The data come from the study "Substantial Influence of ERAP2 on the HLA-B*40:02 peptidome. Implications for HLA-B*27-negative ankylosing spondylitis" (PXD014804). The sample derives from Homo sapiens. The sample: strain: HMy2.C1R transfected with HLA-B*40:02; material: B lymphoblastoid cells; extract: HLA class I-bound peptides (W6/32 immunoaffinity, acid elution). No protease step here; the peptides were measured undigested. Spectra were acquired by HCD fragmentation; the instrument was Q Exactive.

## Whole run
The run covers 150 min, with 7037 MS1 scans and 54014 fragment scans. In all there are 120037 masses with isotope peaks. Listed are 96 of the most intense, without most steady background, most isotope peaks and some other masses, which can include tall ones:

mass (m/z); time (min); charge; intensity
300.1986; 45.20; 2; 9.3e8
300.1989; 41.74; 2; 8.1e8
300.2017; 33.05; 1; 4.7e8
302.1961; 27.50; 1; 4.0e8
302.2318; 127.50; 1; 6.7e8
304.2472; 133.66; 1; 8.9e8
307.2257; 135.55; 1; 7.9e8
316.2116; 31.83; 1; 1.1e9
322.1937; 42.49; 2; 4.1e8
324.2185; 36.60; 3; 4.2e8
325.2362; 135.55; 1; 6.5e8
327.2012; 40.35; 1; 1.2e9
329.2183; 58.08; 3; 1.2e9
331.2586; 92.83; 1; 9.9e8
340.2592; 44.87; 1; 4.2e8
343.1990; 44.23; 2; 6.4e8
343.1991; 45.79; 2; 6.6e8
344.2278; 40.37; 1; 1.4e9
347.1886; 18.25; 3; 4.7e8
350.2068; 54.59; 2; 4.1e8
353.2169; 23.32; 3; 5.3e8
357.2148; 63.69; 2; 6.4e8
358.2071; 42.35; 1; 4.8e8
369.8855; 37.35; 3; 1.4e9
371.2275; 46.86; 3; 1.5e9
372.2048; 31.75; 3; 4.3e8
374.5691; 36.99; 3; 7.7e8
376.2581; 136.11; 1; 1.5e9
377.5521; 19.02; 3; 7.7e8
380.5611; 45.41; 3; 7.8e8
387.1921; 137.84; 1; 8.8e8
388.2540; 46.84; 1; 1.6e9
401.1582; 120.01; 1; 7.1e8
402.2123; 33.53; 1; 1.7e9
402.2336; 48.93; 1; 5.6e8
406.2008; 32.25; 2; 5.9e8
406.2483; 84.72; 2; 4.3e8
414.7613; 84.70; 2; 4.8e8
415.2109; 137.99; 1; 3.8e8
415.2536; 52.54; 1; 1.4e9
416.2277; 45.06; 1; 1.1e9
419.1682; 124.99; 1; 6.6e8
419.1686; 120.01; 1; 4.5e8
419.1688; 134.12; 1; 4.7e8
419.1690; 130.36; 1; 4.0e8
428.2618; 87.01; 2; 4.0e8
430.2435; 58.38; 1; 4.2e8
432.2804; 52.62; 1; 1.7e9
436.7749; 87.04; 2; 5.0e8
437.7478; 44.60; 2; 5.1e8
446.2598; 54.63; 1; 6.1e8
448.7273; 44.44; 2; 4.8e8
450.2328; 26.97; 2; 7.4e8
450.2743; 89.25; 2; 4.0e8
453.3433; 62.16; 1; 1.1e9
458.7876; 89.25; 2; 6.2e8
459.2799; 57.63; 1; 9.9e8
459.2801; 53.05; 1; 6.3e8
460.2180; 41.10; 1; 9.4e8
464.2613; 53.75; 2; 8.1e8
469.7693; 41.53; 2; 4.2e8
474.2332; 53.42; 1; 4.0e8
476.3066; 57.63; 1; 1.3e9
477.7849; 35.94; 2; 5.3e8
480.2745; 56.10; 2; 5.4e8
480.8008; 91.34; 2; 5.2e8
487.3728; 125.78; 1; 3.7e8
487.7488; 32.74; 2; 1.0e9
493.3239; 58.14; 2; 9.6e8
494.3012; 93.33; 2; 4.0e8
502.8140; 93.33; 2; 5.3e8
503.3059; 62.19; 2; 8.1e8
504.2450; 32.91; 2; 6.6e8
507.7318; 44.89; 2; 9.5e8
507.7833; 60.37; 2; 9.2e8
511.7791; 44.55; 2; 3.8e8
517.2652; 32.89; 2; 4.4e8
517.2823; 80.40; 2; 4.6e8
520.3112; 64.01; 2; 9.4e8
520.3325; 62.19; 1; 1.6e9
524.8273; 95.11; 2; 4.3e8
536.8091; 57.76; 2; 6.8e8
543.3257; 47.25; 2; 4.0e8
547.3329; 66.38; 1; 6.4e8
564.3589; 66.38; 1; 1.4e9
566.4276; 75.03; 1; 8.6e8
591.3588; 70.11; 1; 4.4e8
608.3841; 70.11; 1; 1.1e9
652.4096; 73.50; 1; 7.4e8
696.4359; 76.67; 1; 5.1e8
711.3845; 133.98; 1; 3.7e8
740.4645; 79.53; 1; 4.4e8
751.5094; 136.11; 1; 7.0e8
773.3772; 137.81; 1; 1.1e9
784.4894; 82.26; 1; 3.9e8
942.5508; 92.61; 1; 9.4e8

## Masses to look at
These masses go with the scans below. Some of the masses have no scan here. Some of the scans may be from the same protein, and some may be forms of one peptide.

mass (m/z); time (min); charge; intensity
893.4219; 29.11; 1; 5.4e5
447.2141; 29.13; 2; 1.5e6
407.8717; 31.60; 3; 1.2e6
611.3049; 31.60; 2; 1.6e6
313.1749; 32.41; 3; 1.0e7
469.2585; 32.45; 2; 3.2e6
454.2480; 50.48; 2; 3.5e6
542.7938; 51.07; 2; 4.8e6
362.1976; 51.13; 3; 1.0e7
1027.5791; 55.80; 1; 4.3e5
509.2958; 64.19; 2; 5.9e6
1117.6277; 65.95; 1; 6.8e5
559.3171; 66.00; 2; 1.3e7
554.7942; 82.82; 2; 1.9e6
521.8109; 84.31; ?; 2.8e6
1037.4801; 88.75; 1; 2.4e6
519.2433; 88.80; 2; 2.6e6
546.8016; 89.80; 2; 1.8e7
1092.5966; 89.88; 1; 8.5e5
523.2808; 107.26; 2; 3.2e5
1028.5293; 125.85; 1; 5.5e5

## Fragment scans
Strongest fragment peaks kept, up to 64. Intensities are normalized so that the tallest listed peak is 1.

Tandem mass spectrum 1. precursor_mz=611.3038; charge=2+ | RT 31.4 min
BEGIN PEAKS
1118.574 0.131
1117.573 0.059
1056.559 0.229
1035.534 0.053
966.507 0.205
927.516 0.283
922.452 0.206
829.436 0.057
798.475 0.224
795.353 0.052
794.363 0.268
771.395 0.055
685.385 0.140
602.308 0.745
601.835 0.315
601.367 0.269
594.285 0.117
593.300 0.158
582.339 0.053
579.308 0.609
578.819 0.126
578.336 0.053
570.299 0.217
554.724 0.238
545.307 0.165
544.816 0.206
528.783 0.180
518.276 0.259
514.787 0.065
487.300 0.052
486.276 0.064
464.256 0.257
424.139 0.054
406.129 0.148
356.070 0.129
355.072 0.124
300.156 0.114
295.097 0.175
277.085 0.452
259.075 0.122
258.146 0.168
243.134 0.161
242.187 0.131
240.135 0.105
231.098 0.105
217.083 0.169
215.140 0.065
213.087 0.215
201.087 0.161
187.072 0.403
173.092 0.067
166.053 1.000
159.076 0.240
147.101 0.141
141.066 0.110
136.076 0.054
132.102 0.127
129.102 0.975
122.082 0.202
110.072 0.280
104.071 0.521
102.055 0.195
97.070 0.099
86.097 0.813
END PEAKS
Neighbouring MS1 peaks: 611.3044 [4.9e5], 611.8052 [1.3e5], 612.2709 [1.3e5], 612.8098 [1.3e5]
Marked peaks: y1 166.05, immonium L/I 86.10, parent-H2O 2+ 602.31, parent-CH4SO 2+ 579.31, y2-H2O 277.09, b2 187.07, b8 927.52, y6 794.36, y8 2+ 518.28, b8 2+ 464.26, a2 159.08, b9 1056.56, b7 798.48, y7 922.45, immonium E 102.06, b9 2+ 528.78, y2 295.10, int(KE) 258.15, int(EL) 243.13, y3-H2O 406.13, b6 685.39, int(LK) 242.19, b3 300.16, y2-CH4SO 231.10, int(KE-H2O) 240.14, int(EL-CO) 215.14, y8-CH4SO 2+ 486.28, y3 424.14, y8 1035.53
Suggested sequence: GELKKEIEEM(+15.99) [confident, 99%]
Source protein: Probable ATP-dependent RNA helicase DDX46 (DDX46, Q7L014)

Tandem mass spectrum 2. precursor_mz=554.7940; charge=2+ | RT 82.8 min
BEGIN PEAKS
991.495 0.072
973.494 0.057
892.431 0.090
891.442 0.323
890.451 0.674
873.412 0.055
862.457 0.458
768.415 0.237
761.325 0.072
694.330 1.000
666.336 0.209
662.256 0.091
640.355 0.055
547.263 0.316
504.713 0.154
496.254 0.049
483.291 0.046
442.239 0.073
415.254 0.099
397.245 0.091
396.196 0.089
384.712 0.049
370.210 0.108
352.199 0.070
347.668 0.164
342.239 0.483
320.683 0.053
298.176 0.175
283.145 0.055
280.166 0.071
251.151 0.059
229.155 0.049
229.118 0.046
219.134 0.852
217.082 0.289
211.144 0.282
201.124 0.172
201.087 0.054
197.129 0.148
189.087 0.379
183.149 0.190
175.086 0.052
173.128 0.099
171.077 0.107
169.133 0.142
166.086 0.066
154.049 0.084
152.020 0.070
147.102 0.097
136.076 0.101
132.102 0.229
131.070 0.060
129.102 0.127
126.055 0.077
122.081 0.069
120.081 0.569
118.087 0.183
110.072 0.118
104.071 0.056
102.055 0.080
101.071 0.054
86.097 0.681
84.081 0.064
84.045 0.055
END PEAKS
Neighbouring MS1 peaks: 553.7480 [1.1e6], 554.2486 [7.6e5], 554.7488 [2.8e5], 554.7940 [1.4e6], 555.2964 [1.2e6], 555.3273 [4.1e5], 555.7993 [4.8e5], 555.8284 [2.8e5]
Marked peaks: b5 694.33, y2 219.13, b7 890.45, immonium F 120.08, a7 862.46, b4 547.26, a5 666.34, y1 118.09, int(PVT) 298.18, y2-H2O 201.12, b5 2+ 347.67, y4 415.25, y4-H2O 397.25, b6 2+ 396.20, immonium E 102.06, b8 991.50, int(PVT-H2O) 280.17, b8-H2O 973.49, immonium E-H2O 84.05, b8 2+ 496.25
Suggested sequence: RENFFPVTV [confident, 99%]
Source protein: Calcineurin-binding protein cabin-1 (CABIN1, Q9Y6J0)

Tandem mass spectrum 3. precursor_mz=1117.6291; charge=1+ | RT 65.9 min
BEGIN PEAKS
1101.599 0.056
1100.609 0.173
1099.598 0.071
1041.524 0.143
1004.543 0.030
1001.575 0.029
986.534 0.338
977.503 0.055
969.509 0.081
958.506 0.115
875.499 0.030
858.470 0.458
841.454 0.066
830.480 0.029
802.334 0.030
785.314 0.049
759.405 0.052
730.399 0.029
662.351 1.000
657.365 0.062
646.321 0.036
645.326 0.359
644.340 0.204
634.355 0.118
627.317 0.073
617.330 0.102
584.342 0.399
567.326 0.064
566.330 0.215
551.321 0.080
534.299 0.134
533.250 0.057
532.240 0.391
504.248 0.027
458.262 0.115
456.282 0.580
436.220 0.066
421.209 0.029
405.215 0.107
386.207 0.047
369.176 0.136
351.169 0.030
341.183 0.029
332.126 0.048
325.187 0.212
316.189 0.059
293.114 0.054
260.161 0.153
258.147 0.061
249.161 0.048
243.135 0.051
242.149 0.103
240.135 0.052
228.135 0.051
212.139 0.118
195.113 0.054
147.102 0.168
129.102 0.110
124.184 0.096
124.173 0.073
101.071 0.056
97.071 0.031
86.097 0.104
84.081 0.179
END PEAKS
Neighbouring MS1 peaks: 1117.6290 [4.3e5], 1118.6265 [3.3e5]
Marked peaks: b5 662.35, y4 456.28, b7 858.47, y5 584.34, b5-NH3 645.33, b8 986.53, int(QPV) 325.19, b5-H2O 644.34, immonium K-NH3 84.08, parent-NH3 1100.61, y2 260.16, b4 534.30, a5 634.36, int(YIQ) 405.22, immonium L/I 86.10, y2-H2O 242.15, b8-NH3 969.51, b7-NH3 841.45, b2 258.15, immonium Q 101.07, int(EY) 293.11, b6 759.41, int(VQ) 228.14, a7 830.48, b3 421.21
Suggested sequence: KEYIQPVQL [confident, 99%]
Source protein: Son of sevenless homolog 1 (SOS1, Q07889)

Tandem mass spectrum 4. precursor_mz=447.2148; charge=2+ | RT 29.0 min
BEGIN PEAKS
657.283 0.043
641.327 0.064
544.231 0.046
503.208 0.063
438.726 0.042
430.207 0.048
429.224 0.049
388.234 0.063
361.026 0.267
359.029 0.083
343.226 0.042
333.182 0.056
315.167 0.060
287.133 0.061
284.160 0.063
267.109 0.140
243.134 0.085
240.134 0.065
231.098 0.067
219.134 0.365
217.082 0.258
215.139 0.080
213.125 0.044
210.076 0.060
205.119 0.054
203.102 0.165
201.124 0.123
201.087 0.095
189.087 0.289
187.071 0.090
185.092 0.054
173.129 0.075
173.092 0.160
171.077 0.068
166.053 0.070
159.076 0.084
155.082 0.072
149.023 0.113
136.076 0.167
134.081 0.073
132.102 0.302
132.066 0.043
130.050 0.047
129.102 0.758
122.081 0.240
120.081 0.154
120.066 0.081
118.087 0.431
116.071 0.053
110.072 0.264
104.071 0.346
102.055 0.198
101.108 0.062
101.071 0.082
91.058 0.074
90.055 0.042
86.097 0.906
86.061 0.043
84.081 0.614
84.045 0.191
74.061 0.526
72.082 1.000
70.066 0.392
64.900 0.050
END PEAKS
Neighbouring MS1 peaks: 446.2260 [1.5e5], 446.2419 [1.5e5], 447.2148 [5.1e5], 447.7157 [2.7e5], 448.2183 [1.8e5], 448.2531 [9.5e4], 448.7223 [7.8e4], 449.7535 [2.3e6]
Marked peaks: immonium V 72.08, immonium T 74.06, y1 118.09, y2 219.13, a2 189.09, b2 217.08, immonium E 102.06, immonium E-H2O 84.05, y2-H2O 201.12, b5 503.21, int(TNA) 287.13, b7-H2O 657.28
Suggested sequence: SETNAATTV [confident, 98%]
Source protein: Secretory carrier-associated membrane protein 2 (SCAMP2, O15127)

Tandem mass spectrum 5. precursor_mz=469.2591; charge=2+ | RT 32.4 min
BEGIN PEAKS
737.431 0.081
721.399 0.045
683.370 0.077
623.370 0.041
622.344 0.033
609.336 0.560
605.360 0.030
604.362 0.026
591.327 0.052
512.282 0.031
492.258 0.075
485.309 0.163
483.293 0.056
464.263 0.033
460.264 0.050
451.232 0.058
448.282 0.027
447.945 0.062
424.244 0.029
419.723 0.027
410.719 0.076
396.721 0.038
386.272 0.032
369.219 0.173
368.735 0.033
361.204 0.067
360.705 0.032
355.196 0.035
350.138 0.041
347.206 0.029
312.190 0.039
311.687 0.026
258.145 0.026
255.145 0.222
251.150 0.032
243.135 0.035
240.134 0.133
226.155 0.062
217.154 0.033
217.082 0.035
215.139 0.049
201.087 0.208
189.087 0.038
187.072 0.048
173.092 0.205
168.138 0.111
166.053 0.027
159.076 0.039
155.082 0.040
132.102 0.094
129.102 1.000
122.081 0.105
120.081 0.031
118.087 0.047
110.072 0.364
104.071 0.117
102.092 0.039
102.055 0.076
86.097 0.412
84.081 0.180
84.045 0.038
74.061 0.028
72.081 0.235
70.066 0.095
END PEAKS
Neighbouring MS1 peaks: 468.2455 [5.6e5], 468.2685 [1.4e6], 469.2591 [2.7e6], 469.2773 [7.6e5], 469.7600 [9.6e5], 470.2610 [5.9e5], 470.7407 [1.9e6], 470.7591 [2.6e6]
Marked peaks: y6 609.34, immonium L/I 86.10, immonium H 110.07, immonium V 72.08, y2 255.15, b2 201.09, a2 173.09, immonium K-NH3 84.08, y7 2+ 369.22, int(EK-H2O) 240.13, immonium P 70.07, y7 737.43, b7 683.37, b8 2+ 410.72, immonium E 102.06, int(PSGIH) 492.26, int(KP) 226.16, y6-H2O 591.33, y1 118.09, immonium E-H2O 84.05, int(EKP) 355.20, int(IH) 251.15, y7-NH3 2+ 360.71, y5 512.28, int(EK) 258.15
Suggested sequence: AEKPSGIHV [confident, 99%]
Source protein: DBH-like monooxygenase protein 1 (MOXD1, Q6UVY6)

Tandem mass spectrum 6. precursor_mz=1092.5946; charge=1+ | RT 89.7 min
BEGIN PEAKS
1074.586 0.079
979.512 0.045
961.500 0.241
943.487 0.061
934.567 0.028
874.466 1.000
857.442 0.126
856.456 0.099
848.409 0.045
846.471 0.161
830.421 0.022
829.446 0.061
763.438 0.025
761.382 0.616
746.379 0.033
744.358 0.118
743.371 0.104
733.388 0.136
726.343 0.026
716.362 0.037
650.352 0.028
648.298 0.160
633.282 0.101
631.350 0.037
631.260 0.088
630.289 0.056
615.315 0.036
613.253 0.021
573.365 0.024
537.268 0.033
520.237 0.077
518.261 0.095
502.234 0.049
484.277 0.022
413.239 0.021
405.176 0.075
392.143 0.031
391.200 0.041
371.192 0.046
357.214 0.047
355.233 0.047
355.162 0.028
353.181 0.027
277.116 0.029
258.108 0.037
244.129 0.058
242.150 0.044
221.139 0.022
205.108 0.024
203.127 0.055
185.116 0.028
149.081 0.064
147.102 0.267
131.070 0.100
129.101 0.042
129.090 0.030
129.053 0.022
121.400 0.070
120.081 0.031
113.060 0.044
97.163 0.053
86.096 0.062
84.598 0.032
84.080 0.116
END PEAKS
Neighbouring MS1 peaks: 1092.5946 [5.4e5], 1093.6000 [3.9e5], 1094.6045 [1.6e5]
Marked peaks: b7 874.47, b6 761.38, b8 961.50, a7 846.47, b5 648.30, a6 733.39, b7-NH3 857.44, b6-NH3 744.36, immonium K-NH3 84.08, b6-H2O 743.37, b7-H2O 856.46, int(FEQL) 518.26, parent-H2O 1074.59, b4 520.24, int(FEQ) 405.18, immonium L/I 86.10, b8-H2O 943.49, b2 244.13, b5-H2O 630.29, b4-H2O 502.23, int(QLI) 355.23, int(EQL) 371.19, int(QL) 242.15, b3 391.20, int(EQ) 258.11, int(DFE) 392.14, immonium F 120.08, int(FE) 277.12, int(EQL-H2O) 353.18, y5 573.37, int(EQLI) 484.28
Suggested sequence: KDFEQLISI [confident, 99%]
Source protein: Putative RRN3-like protein RRN3P2 (RRN3P2, A6NIE6) (or a close relative)

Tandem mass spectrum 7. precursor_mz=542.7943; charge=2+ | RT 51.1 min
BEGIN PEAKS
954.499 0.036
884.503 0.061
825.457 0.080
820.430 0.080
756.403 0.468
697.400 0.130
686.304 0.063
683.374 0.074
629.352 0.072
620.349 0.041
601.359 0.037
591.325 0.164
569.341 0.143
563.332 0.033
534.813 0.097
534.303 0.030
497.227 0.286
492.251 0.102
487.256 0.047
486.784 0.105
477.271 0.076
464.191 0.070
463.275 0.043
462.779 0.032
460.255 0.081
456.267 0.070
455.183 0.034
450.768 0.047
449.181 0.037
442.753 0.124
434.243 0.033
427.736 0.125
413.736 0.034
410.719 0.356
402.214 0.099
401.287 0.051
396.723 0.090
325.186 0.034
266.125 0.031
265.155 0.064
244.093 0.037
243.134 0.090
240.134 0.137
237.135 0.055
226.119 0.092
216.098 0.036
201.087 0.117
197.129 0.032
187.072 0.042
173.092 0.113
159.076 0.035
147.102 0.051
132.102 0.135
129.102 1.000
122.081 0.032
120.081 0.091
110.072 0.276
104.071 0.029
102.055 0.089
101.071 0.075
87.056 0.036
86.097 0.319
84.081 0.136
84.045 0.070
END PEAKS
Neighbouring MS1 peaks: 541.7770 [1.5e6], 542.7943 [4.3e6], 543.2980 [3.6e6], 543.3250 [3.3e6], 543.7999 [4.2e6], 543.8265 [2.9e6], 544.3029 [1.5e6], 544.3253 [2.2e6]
Relative to scan 5, the neutral mass is about 147.07 Da heavier. Recurring here: scan 5's b2, b7 and b8 2+. Moved by the same mass, divided by the ion's charge: scan 5's y1 to 265.16 (y2 here), y2 to 402.21 (y3 here), y6 to 756.40 (y7 here), y7 to 884.50 (y8 here), y7 2+ to 442.75 (y8 2+ here).
Marked peaks: y7 756.40, b8 2+ 410.72, immonium L/I 86.10, immonium H 110.07, int(PSGIHV) 591.33, immonium K-NH3 84.08, y8 2+ 442.75, b2 201.09, a2 173.09, y3 402.21, immonium F 120.08, immonium E 102.06, b9 2+ 460.26, b8 820.43, b7 683.37, immonium E-H2O 84.05, y2 265.16, y8 884.50, y8-NH3 2+ 434.24
Suggested sequence: AEKPSGIHVF [confident, 99%]
Source protein: DBH-like monooxygenase protein 1 (MOXD1, Q6UVY6)

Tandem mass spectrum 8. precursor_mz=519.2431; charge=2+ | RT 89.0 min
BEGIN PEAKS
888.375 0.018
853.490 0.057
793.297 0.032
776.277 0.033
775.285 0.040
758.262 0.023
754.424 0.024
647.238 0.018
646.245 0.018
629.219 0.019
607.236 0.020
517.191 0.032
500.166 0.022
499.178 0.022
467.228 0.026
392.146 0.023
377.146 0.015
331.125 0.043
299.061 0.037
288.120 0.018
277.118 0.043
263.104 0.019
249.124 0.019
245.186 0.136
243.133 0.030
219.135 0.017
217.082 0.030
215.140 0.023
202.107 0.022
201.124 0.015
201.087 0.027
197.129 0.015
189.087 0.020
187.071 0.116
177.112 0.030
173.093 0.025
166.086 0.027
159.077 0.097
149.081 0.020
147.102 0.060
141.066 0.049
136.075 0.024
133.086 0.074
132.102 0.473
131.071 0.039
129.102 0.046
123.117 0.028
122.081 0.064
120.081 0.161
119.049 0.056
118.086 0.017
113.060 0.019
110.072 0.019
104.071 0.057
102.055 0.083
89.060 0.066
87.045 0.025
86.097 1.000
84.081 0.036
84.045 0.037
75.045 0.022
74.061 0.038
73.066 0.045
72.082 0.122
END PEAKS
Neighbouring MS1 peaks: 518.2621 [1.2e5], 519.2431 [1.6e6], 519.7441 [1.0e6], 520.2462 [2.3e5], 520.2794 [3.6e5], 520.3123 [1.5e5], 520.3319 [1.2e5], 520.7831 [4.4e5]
Marked peaks: immonium L/I 86.10, y1 132.10, immonium F 120.08, y2 245.19, b2 187.07, a2 159.08, immonium E 102.06, int(FE) 277.12, int(TND) 331.13, b7-H2O 775.29, immonium T 74.06, immonium E-H2O 84.05, b7-NH3 776.28, b5 517.19, b7 793.30, int(EL) 243.13, int(EL-CO) 215.14, int(DFE) 392.15, b5-H2O 499.18, b5-NH3 500.17, int(FE-CO) 249.12, int(DF) 263.10, b6-H2O 646.25, b3 288.12, b8-H2O 888.38, b6-NH3 647.24, int(NDF) 377.15
Suggested sequence: GETNDFELL [confident, 99%]
Source protein: Putative RRN3-like protein RRN3P2 (RRN3P2, A6NIE6) (or a close relative)

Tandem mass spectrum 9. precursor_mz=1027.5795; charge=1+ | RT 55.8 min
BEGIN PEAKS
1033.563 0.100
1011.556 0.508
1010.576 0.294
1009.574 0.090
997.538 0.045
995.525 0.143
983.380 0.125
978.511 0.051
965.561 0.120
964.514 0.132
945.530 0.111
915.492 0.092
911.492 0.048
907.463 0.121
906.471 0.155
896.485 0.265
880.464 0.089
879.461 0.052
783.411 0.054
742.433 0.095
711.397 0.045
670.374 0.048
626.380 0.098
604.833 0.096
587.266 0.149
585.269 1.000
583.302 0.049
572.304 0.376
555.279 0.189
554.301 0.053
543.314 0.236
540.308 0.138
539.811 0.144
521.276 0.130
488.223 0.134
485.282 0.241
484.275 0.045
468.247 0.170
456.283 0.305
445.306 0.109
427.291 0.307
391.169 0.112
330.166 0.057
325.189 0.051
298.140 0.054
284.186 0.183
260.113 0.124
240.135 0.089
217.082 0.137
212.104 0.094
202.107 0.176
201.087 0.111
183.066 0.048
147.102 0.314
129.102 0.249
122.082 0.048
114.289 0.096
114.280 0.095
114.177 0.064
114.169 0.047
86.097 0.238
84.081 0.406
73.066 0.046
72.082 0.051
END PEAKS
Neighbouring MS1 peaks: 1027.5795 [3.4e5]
Marked peaks: immonium K-NH3 84.08, b5 572.30, y4 456.28, b8 896.49, immonium L/I 86.10, y5 543.31, b5-NH3 555.28, b4-NH3 468.25, parent-H2O 1009.57, b5-H2O 554.30, b8-NH3 879.46, int(PNL) 325.19
Suggested sequence: KEINSPNLL [confident, 99%]
Source protein: Son of sevenless homolog 1 (SOS1, Q07889) (or a close relative)

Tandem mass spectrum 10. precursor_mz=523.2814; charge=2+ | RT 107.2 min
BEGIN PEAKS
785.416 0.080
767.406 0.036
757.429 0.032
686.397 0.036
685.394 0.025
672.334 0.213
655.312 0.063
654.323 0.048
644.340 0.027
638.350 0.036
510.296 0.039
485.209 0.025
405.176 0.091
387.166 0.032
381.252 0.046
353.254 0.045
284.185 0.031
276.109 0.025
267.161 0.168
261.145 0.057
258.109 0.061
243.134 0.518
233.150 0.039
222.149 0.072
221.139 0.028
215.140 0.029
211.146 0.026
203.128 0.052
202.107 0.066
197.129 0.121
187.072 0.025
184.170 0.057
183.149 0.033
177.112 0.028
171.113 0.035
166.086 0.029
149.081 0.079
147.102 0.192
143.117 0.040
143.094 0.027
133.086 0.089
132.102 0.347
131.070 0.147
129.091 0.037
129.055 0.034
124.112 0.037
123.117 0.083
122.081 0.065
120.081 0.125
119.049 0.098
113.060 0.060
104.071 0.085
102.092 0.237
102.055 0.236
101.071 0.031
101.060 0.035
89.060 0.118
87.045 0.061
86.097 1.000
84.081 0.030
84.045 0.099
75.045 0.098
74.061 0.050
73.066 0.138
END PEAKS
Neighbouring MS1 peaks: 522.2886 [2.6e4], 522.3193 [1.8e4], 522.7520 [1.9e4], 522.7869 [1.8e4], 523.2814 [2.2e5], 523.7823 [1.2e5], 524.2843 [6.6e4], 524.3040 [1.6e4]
Marked peaks: immonium L/I 86.10, y2-H2O 243.13, y1 132.10, immonium E 102.06, b6 672.33, immonium F 120.08, immonium E-H2O 84.05, b3 405.18, b7 785.42, b6-NH3 655.31, b2 258.11, y2 261.15, b6-H2O 654.32, int(PLGI) 381.25, int(LG-CO) 143.12, int(PLGIE) 510.30, b7-H2O 767.41, int(LG) 171.11, int(PL-CO) 183.15, a7 757.43, b3-H2O 387.17, a1 101.07, a6 644.34, int(PL) 211.15
Suggested sequence: QEFPLGIEL [confident, 98%]
Source protein: Ankyrin repeat domain-containing protein 13C (ANKRD13C, Q8N6S4)

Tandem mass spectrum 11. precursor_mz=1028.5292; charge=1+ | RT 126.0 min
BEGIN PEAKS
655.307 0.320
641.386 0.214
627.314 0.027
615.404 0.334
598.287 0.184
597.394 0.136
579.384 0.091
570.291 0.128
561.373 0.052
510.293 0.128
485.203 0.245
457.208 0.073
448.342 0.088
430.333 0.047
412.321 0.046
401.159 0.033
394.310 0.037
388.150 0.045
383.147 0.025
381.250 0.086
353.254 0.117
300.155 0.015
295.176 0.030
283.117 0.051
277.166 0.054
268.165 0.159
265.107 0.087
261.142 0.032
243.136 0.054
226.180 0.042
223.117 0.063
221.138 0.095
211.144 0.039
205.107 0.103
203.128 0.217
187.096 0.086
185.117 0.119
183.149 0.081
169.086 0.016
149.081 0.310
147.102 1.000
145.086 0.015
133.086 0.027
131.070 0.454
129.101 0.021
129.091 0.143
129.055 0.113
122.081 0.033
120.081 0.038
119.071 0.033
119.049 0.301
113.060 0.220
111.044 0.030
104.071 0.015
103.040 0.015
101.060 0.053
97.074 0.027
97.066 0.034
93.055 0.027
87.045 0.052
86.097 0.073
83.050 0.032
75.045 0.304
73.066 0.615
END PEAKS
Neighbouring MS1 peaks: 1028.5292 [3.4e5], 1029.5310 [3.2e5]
Relative to scan 10, this peptide measures about 17.03 Da lighter. Shared peaks include that scan's y2. Moved by the same mass: that scan's b3 to 388.15, b6 to 655.31.
Marked peaks: b6 655.31, b4 485.20, y6 641.39, b5 598.29, a5 570.29, immonium L/I 86.10, a4 457.21, y2-H2O 243.14, b3 388.15, immonium F 120.08, y2 261.14, a6 627.31
Suggested sequence: (-17.03)-QEFPLGIEL [fairly confident, 90%]
Source protein: Ankyrin repeat domain-containing protein 13C (ANKRD13C, Q8N6S4)

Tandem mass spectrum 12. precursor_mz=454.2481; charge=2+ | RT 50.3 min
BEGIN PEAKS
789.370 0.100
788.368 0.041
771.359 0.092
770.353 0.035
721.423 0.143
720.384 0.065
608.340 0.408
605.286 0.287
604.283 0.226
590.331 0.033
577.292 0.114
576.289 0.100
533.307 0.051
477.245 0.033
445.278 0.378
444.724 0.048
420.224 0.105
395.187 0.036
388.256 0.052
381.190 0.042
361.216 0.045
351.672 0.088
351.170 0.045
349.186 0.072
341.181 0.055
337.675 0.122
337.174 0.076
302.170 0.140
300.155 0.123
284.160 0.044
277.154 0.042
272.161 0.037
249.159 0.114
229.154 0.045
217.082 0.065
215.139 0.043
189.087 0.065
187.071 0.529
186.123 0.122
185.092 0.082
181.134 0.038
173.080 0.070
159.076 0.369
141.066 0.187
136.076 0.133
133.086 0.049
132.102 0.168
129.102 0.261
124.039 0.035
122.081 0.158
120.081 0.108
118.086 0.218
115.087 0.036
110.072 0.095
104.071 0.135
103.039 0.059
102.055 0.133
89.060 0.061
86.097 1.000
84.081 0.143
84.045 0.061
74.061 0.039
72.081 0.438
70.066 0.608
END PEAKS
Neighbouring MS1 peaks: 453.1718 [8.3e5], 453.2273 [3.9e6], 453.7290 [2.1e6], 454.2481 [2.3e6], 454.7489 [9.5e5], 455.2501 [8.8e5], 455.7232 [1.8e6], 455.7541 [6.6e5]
Marked peaks: immonium L/I 86.10, b2 187.07, y6 608.34, y5 445.28, a2 159.08, y1 132.10, y7 721.42, immonium K-NH3 84.08, immonium Y 136.08, immonium E 102.06, b3 300.16, int(YGKA) 420.22, b7-NH3 2+ 351.67, int(YGK) 349.19, immonium E-H2O 84.05, y4 388.26, y7 2+ 361.22, a3 272.16
Suggested sequence: GELYGKAGL [confident, 99%]
Source protein: Phosphorylase b kinase regulatory subunit alpha, liver isoform (PHKA2, P46019)

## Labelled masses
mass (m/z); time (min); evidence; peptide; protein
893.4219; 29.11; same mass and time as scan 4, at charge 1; SETNAATTV; SCAMP2
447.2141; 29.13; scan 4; SETNAATTV; SCAMP2
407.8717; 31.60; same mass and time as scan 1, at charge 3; GELKKEIEEM(+15.99); DDX46
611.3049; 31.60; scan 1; GELKKEIEEM(+15.99); DDX46
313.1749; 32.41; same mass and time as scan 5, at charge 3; AEKPSGIHV; MOXD1
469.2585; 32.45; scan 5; AEKPSGIHV; MOXD1
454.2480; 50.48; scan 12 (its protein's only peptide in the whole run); GELYGKAGL; PHKA2 (rests on one peptide)
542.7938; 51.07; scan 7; AEKPSGIHVF; MOXD1
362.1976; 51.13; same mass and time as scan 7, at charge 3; AEKPSGIHVF; MOXD1
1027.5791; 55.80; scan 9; KEINSPNLL; SOS1 (or a close relative)
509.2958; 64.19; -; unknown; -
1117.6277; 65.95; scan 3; KEYIQPVQL; SOS1
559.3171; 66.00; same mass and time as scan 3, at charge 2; KEYIQPVQL; SOS1
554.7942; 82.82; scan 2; RENFFPVTV; CABIN1
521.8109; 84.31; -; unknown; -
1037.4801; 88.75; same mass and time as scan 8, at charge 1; GETNDFELL; RRN3P2 (or a close relative)
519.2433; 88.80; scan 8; GETNDFELL; RRN3P2 (or a close relative)
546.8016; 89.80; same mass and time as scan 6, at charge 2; KDFEQLISI; RRN3P2 (or a close relative)
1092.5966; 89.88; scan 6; KDFEQLISI; RRN3P2 (or a close relative)
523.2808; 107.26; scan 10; QEFPLGIEL; ANKRD13C
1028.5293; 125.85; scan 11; (-17.03)-QEFPLGIEL; ANKRD13C

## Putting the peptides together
- Scans 3 and 9: 2 peptides of Son of sevenless homolog 1 (SOS1, Q07889). These scans cover residues 679-687 and 814-822 of its 1333 residues. 1 of the peptides could also come from a close relative.
- Scans 5 and 7: 2 peptides of DBH-like monooxygenase protein 1 (MOXD1, Q6UVY6). These scans cover residues 375-384 of its 613 residues.
- Scans 6 and 8: 2 peptides of Putative RRN3-like protein RRN3P2 (RRN3P2, A6NIE6). These scans cover residues 66-74 and 104-112 of its 340 residues. Each could also come from a close relative.